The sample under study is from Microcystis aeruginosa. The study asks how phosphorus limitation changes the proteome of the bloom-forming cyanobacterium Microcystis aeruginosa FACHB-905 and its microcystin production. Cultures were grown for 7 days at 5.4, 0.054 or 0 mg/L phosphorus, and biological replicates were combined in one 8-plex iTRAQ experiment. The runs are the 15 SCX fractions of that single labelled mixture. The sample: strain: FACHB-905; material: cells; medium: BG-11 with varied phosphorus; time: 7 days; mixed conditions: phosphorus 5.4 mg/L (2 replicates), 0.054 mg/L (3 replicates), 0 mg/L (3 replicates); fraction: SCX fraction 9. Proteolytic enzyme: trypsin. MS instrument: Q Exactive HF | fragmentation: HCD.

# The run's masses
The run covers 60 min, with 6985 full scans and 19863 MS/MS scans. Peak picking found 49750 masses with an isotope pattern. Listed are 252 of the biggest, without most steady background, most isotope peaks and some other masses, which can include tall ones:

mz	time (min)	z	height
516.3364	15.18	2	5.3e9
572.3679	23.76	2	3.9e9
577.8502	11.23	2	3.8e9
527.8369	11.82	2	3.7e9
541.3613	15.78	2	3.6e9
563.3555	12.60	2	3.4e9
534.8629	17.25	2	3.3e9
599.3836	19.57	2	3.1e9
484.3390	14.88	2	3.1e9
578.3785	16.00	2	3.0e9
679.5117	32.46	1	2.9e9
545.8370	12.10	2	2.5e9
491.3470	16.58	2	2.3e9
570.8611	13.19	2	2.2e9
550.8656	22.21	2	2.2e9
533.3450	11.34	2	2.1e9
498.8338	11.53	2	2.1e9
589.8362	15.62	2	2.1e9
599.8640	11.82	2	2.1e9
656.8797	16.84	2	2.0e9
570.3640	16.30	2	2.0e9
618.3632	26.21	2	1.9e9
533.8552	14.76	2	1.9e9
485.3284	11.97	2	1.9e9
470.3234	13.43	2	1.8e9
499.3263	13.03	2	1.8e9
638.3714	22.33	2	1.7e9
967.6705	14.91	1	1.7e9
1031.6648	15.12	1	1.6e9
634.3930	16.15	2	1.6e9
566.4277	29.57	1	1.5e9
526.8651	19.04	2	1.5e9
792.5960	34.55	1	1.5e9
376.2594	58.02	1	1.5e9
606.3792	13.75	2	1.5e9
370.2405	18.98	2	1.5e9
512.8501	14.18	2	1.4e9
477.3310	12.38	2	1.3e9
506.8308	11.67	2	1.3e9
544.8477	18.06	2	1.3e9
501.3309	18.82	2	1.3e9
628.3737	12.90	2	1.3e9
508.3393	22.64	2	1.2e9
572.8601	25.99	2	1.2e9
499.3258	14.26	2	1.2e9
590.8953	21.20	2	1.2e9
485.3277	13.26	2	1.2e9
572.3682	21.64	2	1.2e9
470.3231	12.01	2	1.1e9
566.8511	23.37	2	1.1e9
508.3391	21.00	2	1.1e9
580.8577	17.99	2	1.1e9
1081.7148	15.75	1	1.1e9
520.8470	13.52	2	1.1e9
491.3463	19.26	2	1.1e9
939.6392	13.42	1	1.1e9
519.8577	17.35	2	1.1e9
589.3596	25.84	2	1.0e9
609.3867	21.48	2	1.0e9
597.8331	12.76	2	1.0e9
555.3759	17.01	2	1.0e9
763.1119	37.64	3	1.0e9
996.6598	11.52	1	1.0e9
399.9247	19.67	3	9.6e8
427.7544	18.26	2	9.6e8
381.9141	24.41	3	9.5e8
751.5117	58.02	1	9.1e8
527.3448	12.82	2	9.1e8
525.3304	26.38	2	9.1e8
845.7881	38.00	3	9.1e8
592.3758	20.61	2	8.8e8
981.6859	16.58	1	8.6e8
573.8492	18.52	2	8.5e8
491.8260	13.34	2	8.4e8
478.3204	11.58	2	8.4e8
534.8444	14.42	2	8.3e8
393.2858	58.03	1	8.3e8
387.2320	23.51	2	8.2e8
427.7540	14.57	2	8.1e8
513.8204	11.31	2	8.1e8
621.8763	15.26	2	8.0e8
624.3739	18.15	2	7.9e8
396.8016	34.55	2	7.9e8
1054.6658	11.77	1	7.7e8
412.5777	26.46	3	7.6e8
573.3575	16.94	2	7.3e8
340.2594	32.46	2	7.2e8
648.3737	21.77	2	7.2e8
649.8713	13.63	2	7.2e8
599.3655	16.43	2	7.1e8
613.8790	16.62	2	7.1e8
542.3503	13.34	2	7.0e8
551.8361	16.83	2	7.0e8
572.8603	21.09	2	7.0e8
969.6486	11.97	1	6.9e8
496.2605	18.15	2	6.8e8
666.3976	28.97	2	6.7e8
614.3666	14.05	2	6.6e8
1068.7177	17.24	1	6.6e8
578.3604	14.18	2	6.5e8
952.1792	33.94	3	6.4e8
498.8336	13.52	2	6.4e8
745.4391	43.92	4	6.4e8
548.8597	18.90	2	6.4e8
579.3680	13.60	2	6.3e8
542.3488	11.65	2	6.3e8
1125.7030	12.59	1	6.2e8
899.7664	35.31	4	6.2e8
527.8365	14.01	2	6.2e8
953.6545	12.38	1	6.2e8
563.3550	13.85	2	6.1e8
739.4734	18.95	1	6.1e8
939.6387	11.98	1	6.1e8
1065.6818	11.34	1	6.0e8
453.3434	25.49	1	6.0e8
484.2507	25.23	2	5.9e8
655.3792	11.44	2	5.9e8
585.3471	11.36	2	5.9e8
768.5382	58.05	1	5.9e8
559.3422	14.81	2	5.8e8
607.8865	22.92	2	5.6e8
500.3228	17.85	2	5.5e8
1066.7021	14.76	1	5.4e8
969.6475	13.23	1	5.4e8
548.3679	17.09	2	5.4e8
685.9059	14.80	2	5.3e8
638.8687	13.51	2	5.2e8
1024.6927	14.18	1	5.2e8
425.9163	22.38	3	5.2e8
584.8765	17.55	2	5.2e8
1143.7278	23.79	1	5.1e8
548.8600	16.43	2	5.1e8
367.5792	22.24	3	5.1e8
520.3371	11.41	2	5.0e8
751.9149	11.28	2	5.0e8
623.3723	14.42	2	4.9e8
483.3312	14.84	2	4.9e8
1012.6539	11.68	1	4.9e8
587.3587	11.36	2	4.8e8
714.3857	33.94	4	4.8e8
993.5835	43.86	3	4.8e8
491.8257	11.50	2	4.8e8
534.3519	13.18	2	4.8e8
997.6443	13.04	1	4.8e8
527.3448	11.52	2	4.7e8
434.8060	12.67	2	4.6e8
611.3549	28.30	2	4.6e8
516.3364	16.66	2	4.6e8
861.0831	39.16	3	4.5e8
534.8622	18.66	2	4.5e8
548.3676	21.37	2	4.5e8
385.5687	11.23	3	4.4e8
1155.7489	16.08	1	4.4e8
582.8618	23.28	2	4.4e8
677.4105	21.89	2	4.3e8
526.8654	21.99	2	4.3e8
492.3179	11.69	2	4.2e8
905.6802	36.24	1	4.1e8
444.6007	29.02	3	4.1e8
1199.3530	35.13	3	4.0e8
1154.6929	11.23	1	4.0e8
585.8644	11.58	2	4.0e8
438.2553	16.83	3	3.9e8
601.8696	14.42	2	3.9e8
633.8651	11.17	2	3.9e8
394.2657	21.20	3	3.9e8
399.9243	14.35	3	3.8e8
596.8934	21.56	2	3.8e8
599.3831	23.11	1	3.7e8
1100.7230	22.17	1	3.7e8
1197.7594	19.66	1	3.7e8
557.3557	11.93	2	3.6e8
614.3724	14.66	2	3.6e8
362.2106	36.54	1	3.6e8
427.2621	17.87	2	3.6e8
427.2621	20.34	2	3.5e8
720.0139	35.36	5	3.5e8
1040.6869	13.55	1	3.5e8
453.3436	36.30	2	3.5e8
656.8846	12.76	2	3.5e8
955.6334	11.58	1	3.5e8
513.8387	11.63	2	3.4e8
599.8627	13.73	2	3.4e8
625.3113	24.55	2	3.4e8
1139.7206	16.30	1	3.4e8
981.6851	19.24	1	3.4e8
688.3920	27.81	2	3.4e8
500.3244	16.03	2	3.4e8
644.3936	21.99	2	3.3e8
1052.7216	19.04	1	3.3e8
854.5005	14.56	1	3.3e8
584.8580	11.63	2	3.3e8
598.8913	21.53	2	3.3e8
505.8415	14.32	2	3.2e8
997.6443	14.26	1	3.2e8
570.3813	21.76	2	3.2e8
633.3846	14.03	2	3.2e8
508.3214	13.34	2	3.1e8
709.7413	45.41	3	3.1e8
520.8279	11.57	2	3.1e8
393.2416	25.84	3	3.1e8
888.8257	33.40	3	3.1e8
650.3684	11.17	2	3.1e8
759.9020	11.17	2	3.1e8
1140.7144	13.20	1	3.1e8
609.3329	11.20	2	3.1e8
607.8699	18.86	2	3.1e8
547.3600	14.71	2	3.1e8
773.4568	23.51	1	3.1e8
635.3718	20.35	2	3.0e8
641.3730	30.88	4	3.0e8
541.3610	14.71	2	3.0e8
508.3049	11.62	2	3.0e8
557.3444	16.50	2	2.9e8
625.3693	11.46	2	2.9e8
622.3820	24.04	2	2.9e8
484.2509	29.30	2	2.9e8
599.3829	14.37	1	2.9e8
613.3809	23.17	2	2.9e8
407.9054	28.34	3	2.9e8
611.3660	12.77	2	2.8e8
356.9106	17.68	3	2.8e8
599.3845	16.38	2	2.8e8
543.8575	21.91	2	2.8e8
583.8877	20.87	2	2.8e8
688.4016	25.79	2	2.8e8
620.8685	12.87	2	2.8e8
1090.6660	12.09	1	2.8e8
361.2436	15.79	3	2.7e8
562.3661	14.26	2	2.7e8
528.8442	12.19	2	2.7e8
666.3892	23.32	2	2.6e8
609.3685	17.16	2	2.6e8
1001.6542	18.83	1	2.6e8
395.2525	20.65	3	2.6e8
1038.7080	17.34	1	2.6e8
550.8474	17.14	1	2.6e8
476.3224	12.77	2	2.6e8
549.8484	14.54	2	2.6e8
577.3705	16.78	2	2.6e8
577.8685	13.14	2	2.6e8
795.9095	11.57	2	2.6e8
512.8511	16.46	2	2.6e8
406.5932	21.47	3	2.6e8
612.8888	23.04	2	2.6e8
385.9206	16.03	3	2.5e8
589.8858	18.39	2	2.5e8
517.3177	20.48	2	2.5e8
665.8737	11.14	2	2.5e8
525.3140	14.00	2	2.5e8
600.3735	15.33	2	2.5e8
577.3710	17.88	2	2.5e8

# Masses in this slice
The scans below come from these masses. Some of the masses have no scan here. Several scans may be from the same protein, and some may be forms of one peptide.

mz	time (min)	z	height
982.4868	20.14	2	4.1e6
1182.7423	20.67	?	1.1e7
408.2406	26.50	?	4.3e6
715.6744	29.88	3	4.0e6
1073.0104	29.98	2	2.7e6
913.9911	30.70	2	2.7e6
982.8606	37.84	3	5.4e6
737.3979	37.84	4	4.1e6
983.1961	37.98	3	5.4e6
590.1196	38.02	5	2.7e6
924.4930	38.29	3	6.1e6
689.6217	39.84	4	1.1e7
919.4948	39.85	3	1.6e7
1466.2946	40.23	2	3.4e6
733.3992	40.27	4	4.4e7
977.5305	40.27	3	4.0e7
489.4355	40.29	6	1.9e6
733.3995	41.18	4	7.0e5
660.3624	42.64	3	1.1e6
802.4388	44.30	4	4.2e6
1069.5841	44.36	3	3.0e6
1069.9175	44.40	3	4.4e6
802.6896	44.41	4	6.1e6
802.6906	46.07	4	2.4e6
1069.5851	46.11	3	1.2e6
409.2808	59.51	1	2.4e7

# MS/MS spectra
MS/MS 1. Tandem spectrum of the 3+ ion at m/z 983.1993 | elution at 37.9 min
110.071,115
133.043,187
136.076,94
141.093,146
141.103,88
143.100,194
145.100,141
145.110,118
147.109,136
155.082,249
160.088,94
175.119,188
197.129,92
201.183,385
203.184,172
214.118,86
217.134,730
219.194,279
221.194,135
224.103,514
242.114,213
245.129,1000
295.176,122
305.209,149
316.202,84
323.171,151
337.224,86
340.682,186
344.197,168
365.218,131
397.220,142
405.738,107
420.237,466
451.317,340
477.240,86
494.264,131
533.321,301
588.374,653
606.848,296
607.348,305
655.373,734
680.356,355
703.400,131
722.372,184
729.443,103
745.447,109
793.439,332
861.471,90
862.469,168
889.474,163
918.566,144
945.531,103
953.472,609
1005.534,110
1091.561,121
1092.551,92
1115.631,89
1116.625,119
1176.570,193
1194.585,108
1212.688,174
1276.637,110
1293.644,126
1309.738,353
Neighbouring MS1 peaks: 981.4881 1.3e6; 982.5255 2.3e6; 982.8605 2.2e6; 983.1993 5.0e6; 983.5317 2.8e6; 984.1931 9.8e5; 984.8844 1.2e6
What each peak is:
y_1 +K(itraq8) 451.32
y_2 +H 588.37
y_3 +D 703.40
y_5 +EI 945.53
y_7 +GI 1115.63
y_8 +P 1212.69
y_8++ 606.85
y_9 +P 1309.74
y_9++ 655.37
b_1 +(itraq8)-D 420.24
b_2 +I 533.32
b_3 +M(ox) 680.36
b_4 +L 793.44
b_5 +C(cam) 953.47
b_8 +PGS 1194.59
b_9 +V 1293.64
b_4-CH4SO 729.44
b_5-CH4SO 889.47
b_8-H2O 1176.57
int PGS-H2O 224.10
int PGS 242.11
int VPF 344.20
int PPGI 365.22
immonium H 110.07
immonium C(cam) 133.04
whole tag 305.21
y_8++ isotope 607.35
y_7 isotope 1116.63
Possible peptides:
#1 (itraq8)-DIM(ox)LC(cam)PGSVPFVPPGIEIDHK(itraq8) isolated at M+2 (secure, 99%)

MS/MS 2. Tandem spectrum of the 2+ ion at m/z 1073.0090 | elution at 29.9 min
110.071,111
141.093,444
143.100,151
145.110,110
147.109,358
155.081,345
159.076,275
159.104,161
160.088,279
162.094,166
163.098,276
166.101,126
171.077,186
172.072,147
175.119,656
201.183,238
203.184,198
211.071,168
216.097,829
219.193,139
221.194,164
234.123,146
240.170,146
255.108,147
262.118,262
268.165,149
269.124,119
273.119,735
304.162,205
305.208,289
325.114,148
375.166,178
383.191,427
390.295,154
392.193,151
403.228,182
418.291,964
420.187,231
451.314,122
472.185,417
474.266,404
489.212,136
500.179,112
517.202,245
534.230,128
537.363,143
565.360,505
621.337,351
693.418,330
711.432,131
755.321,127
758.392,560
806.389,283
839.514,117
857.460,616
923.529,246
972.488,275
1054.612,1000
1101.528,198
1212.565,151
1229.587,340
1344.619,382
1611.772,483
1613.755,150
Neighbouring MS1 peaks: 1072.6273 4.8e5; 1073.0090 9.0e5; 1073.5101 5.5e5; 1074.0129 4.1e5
What each peak is:
y_1 +R 175.12
y_2 +E 304.16
y_3 +V 403.23
y_4 +A 474.27
y_5 +F 621.34
y_6 +H 758.39
y_7 +V 857.46
y_8 +D 972.49
y_9 +E 1101.53
y_10 +Q 1229.59
y_11 +D 1344.62
y_14 +PGI 1611.77
y_14++ 806.39
b_2 +TG 159.08
b_3 +N 273.12
b_4 +F 420.19
b_5 +N 534.23
y_10-NH3 1212.57
b_3-H2O 255.11
b_5-NH3 517.20
a_4 392.19
int PGI 268.17
int NPG 269.12
int PGID 383.19
immonium H 110.07
Possible peptides:
#1 TGNFNPGIDQEDVHFAVER (secure, 99%)

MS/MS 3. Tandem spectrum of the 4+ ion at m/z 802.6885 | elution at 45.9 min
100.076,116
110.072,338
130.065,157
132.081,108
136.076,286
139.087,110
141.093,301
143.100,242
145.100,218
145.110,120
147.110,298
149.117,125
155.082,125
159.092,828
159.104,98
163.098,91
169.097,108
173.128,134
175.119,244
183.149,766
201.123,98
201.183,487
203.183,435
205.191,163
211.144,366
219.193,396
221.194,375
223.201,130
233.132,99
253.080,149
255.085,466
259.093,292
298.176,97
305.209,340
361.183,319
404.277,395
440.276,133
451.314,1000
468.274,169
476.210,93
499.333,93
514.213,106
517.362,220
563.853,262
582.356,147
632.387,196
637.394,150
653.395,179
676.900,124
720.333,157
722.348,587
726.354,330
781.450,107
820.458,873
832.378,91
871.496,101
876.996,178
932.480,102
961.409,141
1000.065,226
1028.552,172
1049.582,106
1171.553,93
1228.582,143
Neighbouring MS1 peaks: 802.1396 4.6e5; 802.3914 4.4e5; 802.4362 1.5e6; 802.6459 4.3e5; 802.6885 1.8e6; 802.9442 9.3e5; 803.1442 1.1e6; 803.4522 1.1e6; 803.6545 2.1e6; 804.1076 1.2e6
What each peak is:
y_1 +R 175.12
y_3 +GE 361.18
y_4 +N(deam) 476.21
y_7 +DQI 832.38
y_8 +E 961.41
y_10 +PL 1171.55
y_11 +G 1228.58
b_3++ +(itraq8)-K(itraq8)IF 499.33
b_4++ +E 563.85
b_6++ +PE 676.90
b_9++ +TAD 820.46
b_10++ +L 877.00
whole tag 305.21
Possible peptides:
#1 (itraq8)-K(itraq8)IFEPETADLLLGPLEDQIN(deam)GER isolated at M+1 (favoured, 65%)

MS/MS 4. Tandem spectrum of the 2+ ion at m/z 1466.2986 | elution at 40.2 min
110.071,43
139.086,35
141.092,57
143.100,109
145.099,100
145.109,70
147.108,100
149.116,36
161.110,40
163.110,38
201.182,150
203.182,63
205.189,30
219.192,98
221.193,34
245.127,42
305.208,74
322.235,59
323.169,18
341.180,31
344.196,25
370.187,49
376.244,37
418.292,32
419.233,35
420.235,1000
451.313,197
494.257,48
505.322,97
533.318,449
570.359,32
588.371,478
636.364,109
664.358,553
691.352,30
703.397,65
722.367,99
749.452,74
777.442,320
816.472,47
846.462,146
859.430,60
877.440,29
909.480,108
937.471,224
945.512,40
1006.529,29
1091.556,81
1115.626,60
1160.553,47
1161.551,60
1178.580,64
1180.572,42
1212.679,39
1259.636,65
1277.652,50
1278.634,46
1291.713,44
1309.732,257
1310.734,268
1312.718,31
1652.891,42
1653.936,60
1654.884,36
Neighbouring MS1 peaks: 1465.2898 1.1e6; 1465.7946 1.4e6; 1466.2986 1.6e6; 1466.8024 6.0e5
What each peak is:
y_1 +K(itraq8) 451.31
y_2 +H 588.37
y_3 +D 703.40
y_7 1115.63
y_8 +P 1212.68
y_9 +P 1309.73
b_1 +(itraq8)-D 420.24
b_2 +I 533.32
b_3 +M 664.36
b_4 +L 777.44
b_5 +C(cam) 937.47
b_8 +PGS 1178.58
b_9 +V 1277.65
y_2-H2O 570.36
y_9-H2O 1291.71
b_8-H2O 1160.55
b_9-H2O 1259.64
a_2 505.32
a_3 636.36
a_4 749.45
a_5 909.48
int PF 245.13
int PGSV 341.18
int VPF 344.20
int PPGIE 494.26
immonium H 110.07
whole tag 305.21
b_8-H2O isotope 1161.55
y_9 isotope 1310.73
Possible peptides:
#1 (itraq8)-DIMLC(cam)PGSVPFVPPGIEIDHK(itraq8) isolated at M+2 (secure, 99%)

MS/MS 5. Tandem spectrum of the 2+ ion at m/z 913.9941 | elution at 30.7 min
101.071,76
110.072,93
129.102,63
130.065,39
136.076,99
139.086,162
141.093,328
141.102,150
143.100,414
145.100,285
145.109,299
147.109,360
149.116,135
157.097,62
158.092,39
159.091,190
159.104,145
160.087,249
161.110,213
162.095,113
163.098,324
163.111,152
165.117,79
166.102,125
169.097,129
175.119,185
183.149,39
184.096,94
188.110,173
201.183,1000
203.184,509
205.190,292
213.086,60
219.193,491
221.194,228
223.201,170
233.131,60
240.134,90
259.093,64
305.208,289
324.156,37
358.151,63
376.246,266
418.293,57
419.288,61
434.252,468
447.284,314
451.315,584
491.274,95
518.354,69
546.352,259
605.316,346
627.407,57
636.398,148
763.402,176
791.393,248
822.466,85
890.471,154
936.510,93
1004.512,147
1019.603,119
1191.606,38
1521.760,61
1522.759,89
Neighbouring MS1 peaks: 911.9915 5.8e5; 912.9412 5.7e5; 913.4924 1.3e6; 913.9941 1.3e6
What each peak is:
y_1 +K(itraq8) 451.32
y_3 +GQ 636.40
y_4 +W 822.47
y_5 +N 936.51
b_1 +(itraq8)-E 434.25
b_2 +G 491.27
b_3 +N 605.32
b_4 +W 791.39
b_5 +V 890.47
b_6 +N 1004.51
a_4 763.40
int GNW 358.15
immonium Q 101.07
immonium W 159.09
whole tag 305.21
Possible peptides:
#1 (itraq8)-EGNWVNWGQK(itraq8) isolated at M+1 (secure, 99%)

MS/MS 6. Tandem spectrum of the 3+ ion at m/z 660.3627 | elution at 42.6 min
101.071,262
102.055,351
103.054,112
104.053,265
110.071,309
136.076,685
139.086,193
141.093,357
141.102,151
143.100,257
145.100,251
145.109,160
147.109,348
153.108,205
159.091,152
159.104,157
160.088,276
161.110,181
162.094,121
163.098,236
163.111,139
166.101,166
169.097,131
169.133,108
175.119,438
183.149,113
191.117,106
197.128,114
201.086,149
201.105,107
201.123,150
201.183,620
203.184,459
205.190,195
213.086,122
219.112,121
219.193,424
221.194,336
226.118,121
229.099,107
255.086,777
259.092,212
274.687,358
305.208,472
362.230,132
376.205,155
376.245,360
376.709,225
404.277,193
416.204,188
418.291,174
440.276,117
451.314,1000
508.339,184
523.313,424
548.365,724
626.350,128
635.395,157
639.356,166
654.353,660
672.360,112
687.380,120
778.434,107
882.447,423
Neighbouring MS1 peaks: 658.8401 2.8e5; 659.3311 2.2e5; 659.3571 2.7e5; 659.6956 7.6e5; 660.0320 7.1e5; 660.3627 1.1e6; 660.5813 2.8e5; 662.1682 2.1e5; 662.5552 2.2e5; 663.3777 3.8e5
What each peak is:
y_1 +K(itraq8) 451.31
y_2 +P 548.37
y_2++ 274.69
y_3 +S 635.40
b_1 +(itraq8)-A 376.25
b_2 +F 523.31
b_3 +M 654.35
b_5 +PM 882.45
immonium E 102.06
immonium M 104.05
whole tag 305.21
Possible peptides:
#1 (itraq8)-AFMPMFAELSPK(itraq8) isolated at M+2 (secure, 99%)

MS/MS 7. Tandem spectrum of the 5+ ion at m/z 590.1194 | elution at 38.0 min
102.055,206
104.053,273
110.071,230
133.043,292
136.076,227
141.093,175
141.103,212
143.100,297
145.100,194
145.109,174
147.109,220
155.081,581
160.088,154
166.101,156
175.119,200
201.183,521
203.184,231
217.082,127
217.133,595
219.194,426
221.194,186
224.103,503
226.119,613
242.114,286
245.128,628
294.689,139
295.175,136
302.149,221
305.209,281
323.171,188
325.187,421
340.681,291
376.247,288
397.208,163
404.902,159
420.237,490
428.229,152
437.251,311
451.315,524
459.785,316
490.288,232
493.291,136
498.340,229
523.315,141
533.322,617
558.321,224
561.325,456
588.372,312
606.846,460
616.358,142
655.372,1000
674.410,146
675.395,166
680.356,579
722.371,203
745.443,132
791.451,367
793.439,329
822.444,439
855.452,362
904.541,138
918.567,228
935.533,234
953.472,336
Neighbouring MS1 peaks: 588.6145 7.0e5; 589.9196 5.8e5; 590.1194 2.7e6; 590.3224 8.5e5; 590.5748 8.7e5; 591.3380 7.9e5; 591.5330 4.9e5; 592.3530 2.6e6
What each peak is:
y_1 +K(itraq8) 451.32
y_2 +H 588.37
y_2++ 294.69
y_7++ 558.32
y_8++ +P 606.85
y_8+++ 404.90
y_9++ +P 655.37
y_9+++ 437.25
b_1 +(itraq8)-D 420.24
b_2 +I 533.32
b_3 +M(ox) 680.36
b_4 +L 793.44
b_5 +C(cam) 953.47
b_3-CH4SO 616.36
int PGS-H2O 224.10
int PGS 242.11
int PGIE 397.21
immonium E 102.06
immonium M 104.05
immonium H 110.07
immonium C(cam) 133.04
whole tag 305.21
Possible peptides:
#1 (itraq8)-DIM(ox)LC(cam)PGSVPFVPPGIEIDHK(itraq8) isolated at M+1 (secure, 99%)

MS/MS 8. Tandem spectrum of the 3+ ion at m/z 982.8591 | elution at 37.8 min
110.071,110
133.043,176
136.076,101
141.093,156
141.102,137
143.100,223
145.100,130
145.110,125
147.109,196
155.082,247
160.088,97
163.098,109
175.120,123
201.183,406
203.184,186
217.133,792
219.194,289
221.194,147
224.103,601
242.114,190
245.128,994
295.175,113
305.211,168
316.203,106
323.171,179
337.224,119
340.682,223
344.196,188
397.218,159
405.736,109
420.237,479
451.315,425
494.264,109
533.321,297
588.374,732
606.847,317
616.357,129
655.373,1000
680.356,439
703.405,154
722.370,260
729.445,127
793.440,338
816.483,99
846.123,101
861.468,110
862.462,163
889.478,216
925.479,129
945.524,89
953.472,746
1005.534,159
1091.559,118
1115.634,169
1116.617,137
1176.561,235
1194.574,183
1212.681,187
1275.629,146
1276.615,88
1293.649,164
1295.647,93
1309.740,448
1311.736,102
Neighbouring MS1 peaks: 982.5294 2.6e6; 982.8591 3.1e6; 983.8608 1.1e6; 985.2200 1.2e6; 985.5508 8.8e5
What each peak is:
y_1 +K(itraq8) 451.32
y_2 +H 588.37
y_3 +D 703.41
y_4 +I 816.48
y_5 +E 945.52
y_7 +GI 1115.63
y_8 +P 1212.68
y_8++ 606.85
y_9 +P 1309.74
y_9++ 655.37
b_1 +(itraq8)-D 420.24
b_2 +I 533.32
b_3 +M(ox) 680.36
b_4 +L 793.44
b_5 +C(cam) 953.47
b_8 +PGS 1194.57
b_9 +V 1293.65
b_3-CH4SO 616.36
b_4-CH4SO 729.45
b_5-CH4SO 889.48
b_8-H2O 1176.56
b_9-H2O 1275.63
a_5 925.48
int PG 155.08
int PF-CO 217.13
int PGS-H2O 224.10
int PGS 242.11
int PF 245.13
int VPF 344.20
immonium H 110.07
immonium C(cam) 133.04
whole tag 305.21
Possible peptides:
#1 (itraq8)-DIM(ox)LC(cam)PGSVPFVPPGIEIDHK(itraq8) isolated at M+1 (secure, 99%)

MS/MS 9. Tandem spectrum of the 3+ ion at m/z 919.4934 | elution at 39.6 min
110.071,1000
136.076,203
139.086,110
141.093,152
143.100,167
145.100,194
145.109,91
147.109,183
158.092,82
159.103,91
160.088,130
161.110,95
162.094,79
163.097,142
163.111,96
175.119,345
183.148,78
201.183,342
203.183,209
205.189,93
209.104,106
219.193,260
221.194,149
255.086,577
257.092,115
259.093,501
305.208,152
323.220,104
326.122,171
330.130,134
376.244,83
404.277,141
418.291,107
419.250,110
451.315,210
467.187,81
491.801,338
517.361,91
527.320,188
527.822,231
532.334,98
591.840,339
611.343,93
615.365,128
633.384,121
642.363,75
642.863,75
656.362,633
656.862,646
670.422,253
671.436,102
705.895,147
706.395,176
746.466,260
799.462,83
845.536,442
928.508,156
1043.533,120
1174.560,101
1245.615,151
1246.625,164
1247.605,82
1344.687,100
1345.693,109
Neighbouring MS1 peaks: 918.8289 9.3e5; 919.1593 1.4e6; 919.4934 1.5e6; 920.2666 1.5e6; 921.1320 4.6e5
What each peak is:
y_1 +R 175.12
y_6 670.42
y_7 +E 799.46
y_8 +E 928.51
y_9 +D 1043.53
y_10 +M 1174.56
y_11 +A 1245.62
y_12 +V 1344.69
b_1 +(itraq8)-N 419.25
b_2 +L 532.33
b_3 +T 633.38
b_4 +I 746.47
b_5 +V 845.54
b_6++ +H 491.80
b_7++ +A 527.32
b_8++ +E 591.84
b_9++ +E 656.36
b_10++ +V 705.90
y_1-NH3 158.09
int HA 209.10
int EE 259.09
int AEE 330.13
int HAEE 467.19
immonium H 110.07
b_7++ isotope 527.82
b_9++ isotope 656.86
b_10++ isotope 706.40
y_11 isotope 1246.63
y_12 isotope 1345.69
Possible peptides:
#1 (itraq8)-NLTIVHAEEVVAMDEEPITAIR isolated at M+2 (secure, 99%)

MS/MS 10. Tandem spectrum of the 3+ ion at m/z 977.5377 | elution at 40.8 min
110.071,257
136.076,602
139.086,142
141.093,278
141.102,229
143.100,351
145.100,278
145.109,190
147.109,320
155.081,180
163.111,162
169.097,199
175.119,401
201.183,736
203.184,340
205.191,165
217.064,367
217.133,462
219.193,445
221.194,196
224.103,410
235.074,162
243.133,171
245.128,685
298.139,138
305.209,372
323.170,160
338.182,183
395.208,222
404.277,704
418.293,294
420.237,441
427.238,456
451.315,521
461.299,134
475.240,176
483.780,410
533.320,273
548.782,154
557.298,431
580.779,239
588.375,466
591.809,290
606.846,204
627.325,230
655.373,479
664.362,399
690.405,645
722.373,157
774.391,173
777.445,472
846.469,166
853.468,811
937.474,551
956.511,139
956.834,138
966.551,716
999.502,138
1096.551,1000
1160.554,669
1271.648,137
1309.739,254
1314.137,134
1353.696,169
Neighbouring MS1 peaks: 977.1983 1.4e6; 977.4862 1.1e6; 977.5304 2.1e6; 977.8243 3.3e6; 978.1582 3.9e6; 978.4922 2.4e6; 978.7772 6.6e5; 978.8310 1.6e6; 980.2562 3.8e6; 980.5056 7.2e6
What each peak is:
y_1 +K(itraq8) 451.32
y_2 +H 588.38
y_8++ 606.85
y_9 +P 1309.74
y_9++ 655.37
b_1 +(itraq8)-D 420.24
b_2 +I 533.32
b_3 +M 664.36
b_4 +L 777.45
b_5 +C(cam) 937.47
immonium H 110.07
whole tag 305.21
Possible peptides:
#1 (itraq8)-DIMLC(cam)PGSVPFVPPGIEIDHK(itraq8) isolated at M+1 (probable, 90%)

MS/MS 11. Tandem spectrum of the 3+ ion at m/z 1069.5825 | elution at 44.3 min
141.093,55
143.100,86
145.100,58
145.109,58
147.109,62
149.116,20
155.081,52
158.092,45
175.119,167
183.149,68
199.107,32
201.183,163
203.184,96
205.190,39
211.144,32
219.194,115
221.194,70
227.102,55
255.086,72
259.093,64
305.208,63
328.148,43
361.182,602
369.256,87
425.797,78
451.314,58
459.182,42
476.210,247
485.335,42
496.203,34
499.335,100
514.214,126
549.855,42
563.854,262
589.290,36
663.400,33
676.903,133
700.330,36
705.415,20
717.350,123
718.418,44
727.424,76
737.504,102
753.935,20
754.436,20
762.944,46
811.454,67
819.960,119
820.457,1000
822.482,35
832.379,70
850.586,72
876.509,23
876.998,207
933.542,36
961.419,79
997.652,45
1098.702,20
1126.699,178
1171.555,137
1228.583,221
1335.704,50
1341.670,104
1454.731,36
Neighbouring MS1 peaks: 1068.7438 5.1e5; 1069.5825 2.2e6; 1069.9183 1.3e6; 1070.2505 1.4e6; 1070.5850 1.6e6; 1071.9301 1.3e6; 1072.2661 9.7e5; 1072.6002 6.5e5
What each peak is:
y_1 +R 175.12
y_3 +GE 361.18
y_4 +N(deam) 476.21
y_5 +I 589.29
y_6 +Q 717.35
y_7 +D 832.38
y_8 +E 961.42
y_10 +PL 1171.56
y_11 +G 1228.58
y_12 +L 1341.67
y_13 +L 1454.73
b_1 +(itraq8)-K(itraq8) 737.50
b_1++ 369.26
b_2 +I 850.59
b_2++ 425.80
b_3 +F 997.65
b_3++ 499.34
b_4 +E 1126.70
b_4++ 563.85
b_6++ +PE 676.90
b_7++ +T 727.42
b_8++ +A 762.94
b_9++ +D 820.46
b_10++ +L 877.00
b_11++ +L 933.54
y_1-NH3 158.09
y_4-NH3 459.18
y_6-NH3 700.33
b_7-H2O++ 718.42
b_8-H2O++ 753.94
b_8-NH3++ 754.44
b_9-H2O++ 811.45
a_4 1098.70
int GP 155.08
int PL-CO 183.15
int EP-CO 199.11
int PL 211.14
int EP 227.10
int PET 328.15
int PETAD 514.21
Possible peptides:
#1 (itraq8)-K(itraq8)IFEPETADLLLGPLEDQIN(deam)GER (secure, 99%)

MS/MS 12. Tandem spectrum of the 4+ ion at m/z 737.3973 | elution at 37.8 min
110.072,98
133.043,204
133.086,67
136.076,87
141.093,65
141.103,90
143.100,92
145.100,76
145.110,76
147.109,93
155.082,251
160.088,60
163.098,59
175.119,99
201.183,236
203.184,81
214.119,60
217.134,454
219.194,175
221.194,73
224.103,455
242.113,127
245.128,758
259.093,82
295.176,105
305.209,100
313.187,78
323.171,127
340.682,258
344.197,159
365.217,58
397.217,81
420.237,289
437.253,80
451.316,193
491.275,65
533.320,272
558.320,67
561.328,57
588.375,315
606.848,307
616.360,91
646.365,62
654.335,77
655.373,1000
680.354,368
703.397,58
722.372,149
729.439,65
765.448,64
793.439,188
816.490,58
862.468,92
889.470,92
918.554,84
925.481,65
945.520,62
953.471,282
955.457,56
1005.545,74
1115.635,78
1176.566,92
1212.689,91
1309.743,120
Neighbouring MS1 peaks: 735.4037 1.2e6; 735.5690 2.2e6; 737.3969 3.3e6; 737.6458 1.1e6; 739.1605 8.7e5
What each peak is:
y_1 +K(itraq8) 451.32
y_2 +H 588.38
y_3 +D 703.40
y_4 +I 816.49
y_5 +E 945.52
y_7 +GI 1115.64
y_7++ 558.32
y_8 +P 1212.69
y_8++ 606.85
y_9 +P 1309.74
y_9++ 655.37
y_9+++ 437.25
b_1 +(itraq8)-D 420.24
b_2 +I 533.32
b_3 +M(ox) 680.35
b_4 +L 793.44
b_5 +C(cam) 953.47
y_9-H2O++ 646.37
b_3-CH4SO 616.36
b_4-CH4SO 729.44
b_5-CH4SO 889.47
b_8-H2O 1176.57
a_4 765.45
a_5 925.48
int PG 155.08
int PF-CO 217.13
int PGS-H2O 224.10
int PGS 242.11
int PF 245.13
int VPF 344.20
int PPGI 365.22
immonium H 110.07
immonium C(cam) 133.04
whole tag 305.21
Possible peptides:
#1 (itraq8)-DIM(ox)LC(cam)PGSVPFVPPGIEIDHK(itraq8) isolated at M+1 (secure, 99%)

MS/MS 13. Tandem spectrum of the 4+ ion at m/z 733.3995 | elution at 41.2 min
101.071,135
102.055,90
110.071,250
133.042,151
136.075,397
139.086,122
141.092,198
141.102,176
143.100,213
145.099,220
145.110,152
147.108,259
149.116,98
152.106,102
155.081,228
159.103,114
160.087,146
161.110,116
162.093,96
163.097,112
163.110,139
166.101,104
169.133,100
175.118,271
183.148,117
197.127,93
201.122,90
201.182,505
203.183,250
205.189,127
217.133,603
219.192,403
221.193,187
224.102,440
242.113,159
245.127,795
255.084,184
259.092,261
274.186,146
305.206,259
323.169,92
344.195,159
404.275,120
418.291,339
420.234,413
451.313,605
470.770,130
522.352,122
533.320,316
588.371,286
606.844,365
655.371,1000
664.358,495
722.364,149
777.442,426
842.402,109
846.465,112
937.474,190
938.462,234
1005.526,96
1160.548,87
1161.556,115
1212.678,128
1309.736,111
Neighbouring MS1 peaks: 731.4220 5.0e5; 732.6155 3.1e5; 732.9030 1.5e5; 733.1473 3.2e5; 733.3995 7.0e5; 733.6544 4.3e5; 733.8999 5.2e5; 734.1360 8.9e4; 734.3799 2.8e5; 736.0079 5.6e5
What each peak is:
y_1 +K(itraq8) 451.31
y_2 +H 588.37
y_8 1212.68
y_8++ 606.84
y_9 +P 1309.74
y_9++ 655.37
b_1 +(itraq8)-D 420.23
b_2 +I 533.32
b_3 +M 664.36
b_4 +L 777.44
b_5 +C(cam) 937.47
int PGS-H2O 224.10
int PGS 242.11
int VPF 344.20
immonium E 102.06
immonium H 110.07
immonium C(cam) 133.04
Possible peptides:
#1 (itraq8)-DIMLC(cam)PGSVPFVPPGIEIDHK(itraq8) isolated at M+1 (probable, 90%)

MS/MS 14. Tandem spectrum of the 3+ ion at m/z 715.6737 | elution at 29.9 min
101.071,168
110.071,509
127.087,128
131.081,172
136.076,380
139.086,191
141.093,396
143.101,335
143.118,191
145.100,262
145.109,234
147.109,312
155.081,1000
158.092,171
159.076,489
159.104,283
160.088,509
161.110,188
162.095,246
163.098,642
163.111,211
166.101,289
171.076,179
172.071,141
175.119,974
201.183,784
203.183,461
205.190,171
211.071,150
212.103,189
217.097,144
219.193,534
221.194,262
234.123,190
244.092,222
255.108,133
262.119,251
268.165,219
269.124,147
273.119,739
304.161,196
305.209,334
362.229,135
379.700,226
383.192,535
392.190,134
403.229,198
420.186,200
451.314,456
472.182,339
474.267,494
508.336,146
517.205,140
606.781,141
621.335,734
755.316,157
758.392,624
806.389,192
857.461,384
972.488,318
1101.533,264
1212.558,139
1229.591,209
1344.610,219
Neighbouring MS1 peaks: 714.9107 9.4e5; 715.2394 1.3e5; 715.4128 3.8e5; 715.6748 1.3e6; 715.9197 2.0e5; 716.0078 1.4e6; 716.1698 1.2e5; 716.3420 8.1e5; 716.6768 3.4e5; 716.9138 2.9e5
Same neutral mass as scan 2, in a different charge state and at about the same time. Recurring here: scan 2's y_5, y_6, y_7, y_8, y_9, y_10, y_11 and y_14++.
What each peak is:
y_1 +R 175.12
y_2 +E 304.16
y_3 +V 403.23
y_4 +A 474.27
y_5 +F 621.34
y_6 +H 758.39
y_6++ 379.70
y_7 +V 857.46
y_8 +D 972.49
y_9 +E 1101.53
y_10 +Q 1229.59
y_11 +D 1344.61
y_14++ +PGI 806.39
b_2 +TG 159.08
b_3 +N 273.12
b_4 +F 420.19
y_1-NH3 158.09
y_10-NH3 1212.56
y_10-NH3++ 606.78
b_3-H2O 255.11
b_5-NH3 517.21
a_2 131.08
a_4 392.19
int PGI 268.17
int NPG 269.12
int PGID 383.19
immonium Q 101.07
immonium H 110.07
Possible peptides:
#1 TGNFNPGIDQEDVHFAVER (secure, 99%)

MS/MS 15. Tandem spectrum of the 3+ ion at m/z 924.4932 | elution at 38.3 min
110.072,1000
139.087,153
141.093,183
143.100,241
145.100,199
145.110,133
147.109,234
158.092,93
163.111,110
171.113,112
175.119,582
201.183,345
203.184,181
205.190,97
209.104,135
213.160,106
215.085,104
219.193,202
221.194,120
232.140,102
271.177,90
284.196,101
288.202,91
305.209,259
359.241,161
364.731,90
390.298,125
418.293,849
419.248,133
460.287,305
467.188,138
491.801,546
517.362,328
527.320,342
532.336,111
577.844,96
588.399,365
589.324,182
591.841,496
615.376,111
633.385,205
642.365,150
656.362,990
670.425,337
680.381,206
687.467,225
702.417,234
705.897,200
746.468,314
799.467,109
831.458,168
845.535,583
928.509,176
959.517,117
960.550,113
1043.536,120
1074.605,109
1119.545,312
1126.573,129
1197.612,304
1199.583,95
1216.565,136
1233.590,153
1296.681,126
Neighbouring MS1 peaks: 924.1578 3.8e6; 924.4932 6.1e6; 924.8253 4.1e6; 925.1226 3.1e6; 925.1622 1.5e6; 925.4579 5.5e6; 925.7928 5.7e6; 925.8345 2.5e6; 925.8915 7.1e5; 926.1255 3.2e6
What each peak is:
y_1 +R 175.12
y_2 +I 288.20
y_3 +A 359.24
y_4 +T 460.29
y_6 +PI 670.43
y_7 +E 799.47
y_8 +E 928.51
y_9 +D 1043.54
b_2 +(itraq8)-NL 532.34
b_3 +T 633.39
b_4 +I 746.47
b_5 +V 845.54
b_6++ +H 491.80
b_7++ +A 527.32
b_8++ +E 591.84
b_9++ +E 656.36
b_10++ +V 705.90
y_1-NH3 158.09
y_2-NH3 271.18
y_10-CH4SO 1126.57
y_12-CH4SO 1296.68
b_3-H2O 615.38
b_19-H2O++ 1197.61
int VA 171.11
int HA 209.10
int IV 213.16
int HAEE 467.19
immonium H 110.07
whole tag 305.21
Possible peptides:
#1 (itraq8)-NLTIVHAEEVVAM(ox)DEEPITAIR isolated at M+1 (secure, 99%)

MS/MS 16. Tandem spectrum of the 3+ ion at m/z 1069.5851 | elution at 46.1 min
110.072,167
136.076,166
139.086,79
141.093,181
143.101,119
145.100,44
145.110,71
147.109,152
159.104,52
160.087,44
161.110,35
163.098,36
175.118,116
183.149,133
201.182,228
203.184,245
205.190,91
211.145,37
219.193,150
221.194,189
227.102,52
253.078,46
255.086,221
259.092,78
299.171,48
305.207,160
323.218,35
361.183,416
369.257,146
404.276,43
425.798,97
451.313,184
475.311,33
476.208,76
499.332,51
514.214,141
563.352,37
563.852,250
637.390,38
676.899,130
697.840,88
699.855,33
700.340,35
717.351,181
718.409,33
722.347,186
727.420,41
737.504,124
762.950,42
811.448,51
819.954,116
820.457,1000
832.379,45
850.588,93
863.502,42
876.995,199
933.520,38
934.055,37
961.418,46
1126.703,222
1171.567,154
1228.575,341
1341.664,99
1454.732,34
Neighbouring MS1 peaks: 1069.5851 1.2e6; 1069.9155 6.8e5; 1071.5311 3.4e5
Same precursor as scan 11, but 2 min later. The peaks in common include scan 11's y_4, y_6, y_7, y_8, y_10, y_11, y_12 and y_13.
What each peak is:
y_1 +R 175.12
y_3 +GE 361.18
y_4 +N(deam) 476.21
y_6 +QI 717.35
y_7 +D 832.38
y_8 +E 961.42
y_10 +PL 1171.57
y_11 +G 1228.58
y_12 +L 1341.66
y_13 +L 1454.73
b_1 +(itraq8)-K(itraq8) 737.50
b_1++ 369.26
b_2 +I 850.59
b_2++ 425.80
b_3++ +F 499.33
b_4 +E 1126.70
b_4++ 563.85
b_6++ +PE 676.90
b_7++ +T 727.42
b_8++ +A 762.95
b_9++ +D 820.46
b_10++ +L 877.00
b_9-H2O++ 811.45
int PL-CO 183.15
int PL 211.15
int EP 227.10
int PETAD 514.21
Possible peptides:
#1 (itraq8)-K(itraq8)IFEPETADLLLGPLEDQIN(deam)GER (secure, 99%)

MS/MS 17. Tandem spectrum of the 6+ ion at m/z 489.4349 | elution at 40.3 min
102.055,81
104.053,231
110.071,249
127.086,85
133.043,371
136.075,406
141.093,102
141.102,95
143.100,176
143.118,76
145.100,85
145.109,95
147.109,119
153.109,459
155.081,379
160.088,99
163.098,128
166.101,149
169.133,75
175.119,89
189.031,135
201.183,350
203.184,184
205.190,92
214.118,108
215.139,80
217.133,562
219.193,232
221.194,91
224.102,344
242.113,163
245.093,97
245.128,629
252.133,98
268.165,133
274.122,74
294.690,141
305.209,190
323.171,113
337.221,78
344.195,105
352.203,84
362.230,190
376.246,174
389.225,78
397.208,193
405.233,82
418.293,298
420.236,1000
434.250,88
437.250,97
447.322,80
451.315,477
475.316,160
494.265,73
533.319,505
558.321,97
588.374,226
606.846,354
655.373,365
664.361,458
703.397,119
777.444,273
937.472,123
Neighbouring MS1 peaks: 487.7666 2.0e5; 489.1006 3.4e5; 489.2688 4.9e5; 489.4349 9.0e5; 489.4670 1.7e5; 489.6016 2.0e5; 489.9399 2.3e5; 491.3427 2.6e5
What each peak is:
y_1 +K(itraq8) 451.32
y_2 +H 588.37
y_2++ 294.69
y_3 +D 703.40
y_3++ 352.20
y_7++ 558.32
y_8++ +P 606.85
y_9++ +P 655.37
y_9+++ 437.25
b_1 +(itraq8)-D 420.24
b_2 +I 533.32
b_3 +M 664.36
b_4 +L 777.44
b_5 +C(cam) 937.47
int PGS-H2O 224.10
int PGS 242.11
int PPG 252.13
int PGI 268.17
int VPF 344.20
int PGIE 397.21
immonium E 102.06
immonium M 104.05
immonium H 110.07
immonium C(cam) 133.04
whole tag 305.21
Possible peptides:
#1 (itraq8)-DIMLC(cam)PGSVPFVPPGIEIDHK(itraq8) isolated at M+2 (secure, 99%)

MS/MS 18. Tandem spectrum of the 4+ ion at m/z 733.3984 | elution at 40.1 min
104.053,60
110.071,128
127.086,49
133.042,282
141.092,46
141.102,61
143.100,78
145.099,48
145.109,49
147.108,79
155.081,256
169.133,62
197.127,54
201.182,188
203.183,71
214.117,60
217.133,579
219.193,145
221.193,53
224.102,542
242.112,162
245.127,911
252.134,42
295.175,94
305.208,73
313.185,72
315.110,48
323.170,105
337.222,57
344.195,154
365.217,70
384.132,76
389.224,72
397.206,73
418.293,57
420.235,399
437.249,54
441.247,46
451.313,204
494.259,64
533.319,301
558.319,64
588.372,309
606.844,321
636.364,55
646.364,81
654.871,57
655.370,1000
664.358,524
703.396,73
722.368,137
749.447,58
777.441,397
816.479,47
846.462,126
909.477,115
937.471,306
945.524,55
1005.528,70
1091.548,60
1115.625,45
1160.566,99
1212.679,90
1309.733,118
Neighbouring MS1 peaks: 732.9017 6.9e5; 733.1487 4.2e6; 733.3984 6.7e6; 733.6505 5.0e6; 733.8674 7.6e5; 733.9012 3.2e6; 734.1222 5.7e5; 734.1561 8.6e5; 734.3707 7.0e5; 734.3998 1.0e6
What each peak is:
y_1 +K(itraq8) 451.31
y_2 +H 588.37
y_3 +D 703.40
y_4 +I 816.48
y_5 +E 945.52
y_7 +GI 1115.63
y_7++ 558.32
y_8 +P 1212.68
y_8++ 606.84
y_9 +P 1309.73
y_9++ 655.37
y_9+++ 437.25
b_1 +(itraq8)-D 420.24
b_2 +I 533.32
b_3 +M 664.36
b_4 +L 777.44
b_5 +C(cam) 937.47
b_7 +PG 1091.55
y_9-H2O++ 646.36
b_8-H2O 1160.57
a_3 636.36
a_4 749.45
a_5 909.48
int PG-CO 127.09
int PG 155.08
int VP-CO 169.13
int VP 197.13
int PGS-H2O 224.10
int PGS 242.11
int IM 245.13
int PPG 252.13
int C(cam)PG 315.11
int VPF 344.20
int PPGI 365.22
int PGIE 397.21
int PFVP 441.25
int PPGIE 494.26
immonium M 104.05
immonium H 110.07
immonium C(cam) 133.04
whole tag 305.21
Possible peptides:
#1 (itraq8)-DIMLC(cam)PGSVPFVPPGIEIDHK(itraq8) isolated at M+1 (secure, 99%)

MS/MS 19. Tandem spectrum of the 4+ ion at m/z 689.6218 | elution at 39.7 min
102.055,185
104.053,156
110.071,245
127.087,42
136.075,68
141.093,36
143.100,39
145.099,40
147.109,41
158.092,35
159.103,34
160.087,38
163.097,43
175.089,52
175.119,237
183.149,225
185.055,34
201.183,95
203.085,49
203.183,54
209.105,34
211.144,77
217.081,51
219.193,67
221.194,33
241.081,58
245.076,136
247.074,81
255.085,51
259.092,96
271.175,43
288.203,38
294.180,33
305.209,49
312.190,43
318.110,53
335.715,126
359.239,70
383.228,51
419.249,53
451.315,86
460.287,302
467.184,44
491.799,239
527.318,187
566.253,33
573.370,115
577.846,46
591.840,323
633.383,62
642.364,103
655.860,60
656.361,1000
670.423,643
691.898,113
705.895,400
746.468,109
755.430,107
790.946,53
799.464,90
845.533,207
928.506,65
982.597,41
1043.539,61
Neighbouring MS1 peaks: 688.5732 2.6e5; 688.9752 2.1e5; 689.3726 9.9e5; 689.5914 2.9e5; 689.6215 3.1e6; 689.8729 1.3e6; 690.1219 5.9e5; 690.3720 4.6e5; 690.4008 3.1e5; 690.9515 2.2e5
What each peak is:
y_1 +R 175.12
y_2 +I 288.20
y_3 +A 359.24
y_4 +T 460.29
y_5 +I 573.37
y_6 +P 670.42
y_6++ 335.72
y_7 +E 799.46
y_8 +E 928.51
y_9 +D 1043.54
b_3 +(itraq8)-NLT 633.38
b_4 +I 746.47
b_5 +V 845.53
b_6 +H 982.60
b_6++ 491.80
b_7++ +A 527.32
b_8++ +E 591.84
b_9++ +E 656.36
b_10++ +V 705.90
b_11++ +V 755.43
b_12++ +A 790.95
y_1-NH3 158.09
y_2-NH3 271.18
int AM-CO 175.09
int PI-CO 183.15
int AM 203.09
int PI 211.14
int DE-CO 217.08
int EE-H2O 241.08
int DE 245.08
int MD 247.07
int EE 259.09
int PIT-H2O 294.18
int PIT 312.19
int AMD 318.11
int PITA 383.23
int HAEE 467.18
immonium E 102.06
immonium M 104.05
immonium H 110.07
whole tag 305.21
Possible peptides:
#1 (itraq8)-NLTIVHAEEVVAMDEEPITAIR isolated at M+1 (secure, 99%)

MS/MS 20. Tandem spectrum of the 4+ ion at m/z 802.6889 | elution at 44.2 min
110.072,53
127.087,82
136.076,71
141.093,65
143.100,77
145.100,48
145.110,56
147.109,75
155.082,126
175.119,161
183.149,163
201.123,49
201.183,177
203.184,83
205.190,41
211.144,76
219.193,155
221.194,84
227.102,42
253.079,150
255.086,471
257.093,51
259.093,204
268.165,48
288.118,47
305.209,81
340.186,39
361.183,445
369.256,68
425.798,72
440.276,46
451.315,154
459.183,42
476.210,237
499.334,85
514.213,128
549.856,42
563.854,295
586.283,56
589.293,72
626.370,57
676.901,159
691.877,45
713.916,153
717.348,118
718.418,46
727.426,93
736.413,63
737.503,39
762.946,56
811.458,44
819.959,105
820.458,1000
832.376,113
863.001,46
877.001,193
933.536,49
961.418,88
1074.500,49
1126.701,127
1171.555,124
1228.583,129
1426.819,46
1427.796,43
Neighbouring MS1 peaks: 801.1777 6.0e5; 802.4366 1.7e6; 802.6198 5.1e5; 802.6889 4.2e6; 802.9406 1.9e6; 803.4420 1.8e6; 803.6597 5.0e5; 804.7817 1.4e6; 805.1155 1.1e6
What each peak is:
y_1 +R 175.12
y_3 +GE 361.18
y_4 +N(deam) 476.21
y_5 +I 589.29
y_6 +Q 717.35
y_7 +D 832.38
y_8 +E 961.42
y_9 +L 1074.50
y_10 +P 1171.56
y_10++ 586.28
y_11 +G 1228.58
b_1 +(itraq8)-K(itraq8) 737.50
b_1++ 369.26
b_2++ +I 425.80
b_3++ +F 499.33
b_4 +E 1126.70
b_4++ 563.85
b_6++ +PE 676.90
b_7++ +T 727.43
b_8++ +A 762.95
b_9++ +D 820.46
b_10++ +L 877.00
b_11++ +L 933.54
y_4-NH3 459.18
b_7-H2O++ 718.42
b_9-H2O++ 811.46
int GP-CO 127.09
int GP 155.08
int PL-CO 183.15
int PL 211.14
int EP 227.10
int LGP 268.17
int TAD 288.12
int PLE 340.19
int PETAD 514.21
whole tag 305.21
Possible peptides:
#1 (itraq8)-K(itraq8)IFEPETADLLLGPLEDQIN(deam)GER isolated at M+1 (probable, 90%)

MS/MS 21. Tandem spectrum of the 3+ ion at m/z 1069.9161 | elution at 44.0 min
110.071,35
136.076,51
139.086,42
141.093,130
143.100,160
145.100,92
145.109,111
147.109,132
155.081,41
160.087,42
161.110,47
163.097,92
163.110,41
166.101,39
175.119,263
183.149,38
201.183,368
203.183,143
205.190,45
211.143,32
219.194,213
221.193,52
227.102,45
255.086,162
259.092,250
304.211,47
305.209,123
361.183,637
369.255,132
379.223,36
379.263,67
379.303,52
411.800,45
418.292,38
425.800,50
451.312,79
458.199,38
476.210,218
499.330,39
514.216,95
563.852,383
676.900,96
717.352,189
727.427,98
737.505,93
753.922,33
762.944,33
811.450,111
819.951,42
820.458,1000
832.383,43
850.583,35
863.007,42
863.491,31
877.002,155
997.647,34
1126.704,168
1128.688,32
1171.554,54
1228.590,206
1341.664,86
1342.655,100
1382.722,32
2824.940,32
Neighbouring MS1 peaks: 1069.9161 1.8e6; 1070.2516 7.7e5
What each peak is:
y_1 +R 175.12
y_3 +GE 361.18
y_4 +N(deam) 476.21
y_6 +QI 717.35
y_7 +D 832.38
y_10 +PLE 1171.55
y_11 +G 1228.59
y_12 +L 1341.66
b_1 +(itraq8)-K(itraq8) 737.51
b_1++ 369.26
b_2 +I 850.58
b_2++ 425.80
b_3 +F 997.65
b_3++ 499.33
b_4 +E 1126.70
b_4++ 563.85
b_6++ +PE 676.90
b_7++ +T 727.43
b_8++ +A 762.94
b_9++ +D 820.46
b_10++ +L 877.00
y_4-H2O 458.20
b_9-H2O++ 811.45
int GP 155.08
int PL-CO 183.15
int PL 211.14
int EP 227.10
int PETAD 514.22
Possible peptides:
#1 (itraq8)-K(itraq8)IFEPETADLLLGPLEDQIN(deam)GER isolated at M+1 (probable, 90%)

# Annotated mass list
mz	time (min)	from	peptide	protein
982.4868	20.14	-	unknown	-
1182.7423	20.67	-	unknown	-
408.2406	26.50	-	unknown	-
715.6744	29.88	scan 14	TGNFNPGIDQEDVHFAVER	argH
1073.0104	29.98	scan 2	TGNFNPGIDQEDVHFAVER	argH
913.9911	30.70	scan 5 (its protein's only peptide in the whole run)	(itraq8)-EGNWVNWGQK(itraq8) isolated at M+1	raf1 (rests on one peptide)
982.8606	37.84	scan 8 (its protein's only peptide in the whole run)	(itraq8)-DIM(ox)LC(cam)PGSVPFVPPGIEIDHK(itraq8) isolated at M+1	Dihydrolipoyl dehydrogenase (B0JWY0) (rests on one peptide)
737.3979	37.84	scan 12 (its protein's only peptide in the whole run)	(itraq8)-DIM(ox)LC(cam)PGSVPFVPPGIEIDHK(itraq8) isolated at M+1	Dihydrolipoyl dehydrogenase (B0JWY0) (rests on one peptide)
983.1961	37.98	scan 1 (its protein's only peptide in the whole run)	(itraq8)-DIM(ox)LC(cam)PGSVPFVPPGIEIDHK(itraq8) isolated at M+2	Dihydrolipoyl dehydrogenase (B0JWY0) (rests on one peptide)
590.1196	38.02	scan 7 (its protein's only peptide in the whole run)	(itraq8)-DIM(ox)LC(cam)PGSVPFVPPGIEIDHK(itraq8) isolated at M+1	Dihydrolipoyl dehydrogenase (B0JWY0) (rests on one peptide)
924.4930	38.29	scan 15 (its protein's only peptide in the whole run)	(itraq8)-NLTIVHAEEVVAM(ox)DEEPITAIR isolated at M+1	plsX (rests on one peptide)
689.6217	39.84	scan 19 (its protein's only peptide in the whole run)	(itraq8)-NLTIVHAEEVVAMDEEPITAIR isolated at M+1	plsX (rests on one peptide)
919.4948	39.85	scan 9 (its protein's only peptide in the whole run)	(itraq8)-NLTIVHAEEVVAMDEEPITAIR isolated at M+2	plsX (rests on one peptide)
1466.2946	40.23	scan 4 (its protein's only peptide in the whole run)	(itraq8)-DIMLC(cam)PGSVPFVPPGIEIDHK(itraq8) isolated at M+2	Dihydrolipoyl dehydrogenase (B0JWY0) (rests on one peptide)
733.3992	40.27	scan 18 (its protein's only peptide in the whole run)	(itraq8)-DIMLC(cam)PGSVPFVPPGIEIDHK(itraq8) isolated at M+1	Dihydrolipoyl dehydrogenase (B0JWY0) (rests on one peptide)
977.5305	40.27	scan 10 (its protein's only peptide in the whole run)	(itraq8)-DIMLC(cam)PGSVPFVPPGIEIDHK(itraq8) isolated at M+1	Dihydrolipoyl dehydrogenase (B0JWY0) (rests on one peptide)
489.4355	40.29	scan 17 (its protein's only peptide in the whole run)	(itraq8)-DIMLC(cam)PGSVPFVPPGIEIDHK(itraq8) isolated at M+2	Dihydrolipoyl dehydrogenase (B0JWY0) (rests on one peptide)
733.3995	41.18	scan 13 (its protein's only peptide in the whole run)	(itraq8)-DIMLC(cam)PGSVPFVPPGIEIDHK(itraq8) isolated at M+1	Dihydrolipoyl dehydrogenase (B0JWY0) (rests on one peptide)
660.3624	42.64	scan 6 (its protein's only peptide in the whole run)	(itraq8)-AFMPMFAELSPK(itraq8) isolated at M+2	Uncharacterized protein (B0JMW8) (rests on one peptide)
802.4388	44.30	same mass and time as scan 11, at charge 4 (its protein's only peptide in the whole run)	(itraq8)-K(itraq8)IFEPETADLLLGPLEDQIN(deam)GER	mcnG (rests on one peptide)
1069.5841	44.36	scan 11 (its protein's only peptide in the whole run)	(itraq8)-K(itraq8)IFEPETADLLLGPLEDQIN(deam)GER	mcnG (rests on one peptide)
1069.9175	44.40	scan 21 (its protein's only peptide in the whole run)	(itraq8)-K(itraq8)IFEPETADLLLGPLEDQIN(deam)GER isolated at M+1	mcnG (rests on one peptide)
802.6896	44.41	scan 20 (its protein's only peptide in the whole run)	(itraq8)-K(itraq8)IFEPETADLLLGPLEDQIN(deam)GER isolated at M+1	mcnG (rests on one peptide)
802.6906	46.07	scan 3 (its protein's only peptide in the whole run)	(itraq8)-K(itraq8)IFEPETADLLLGPLEDQIN(deam)GER isolated at M+1 (uncertain)	mcnG, if the peptide is right (rests on one peptide)
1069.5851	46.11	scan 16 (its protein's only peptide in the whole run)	(itraq8)-K(itraq8)IFEPETADLLLGPLEDQIN(deam)GER	mcnG (rests on one peptide)
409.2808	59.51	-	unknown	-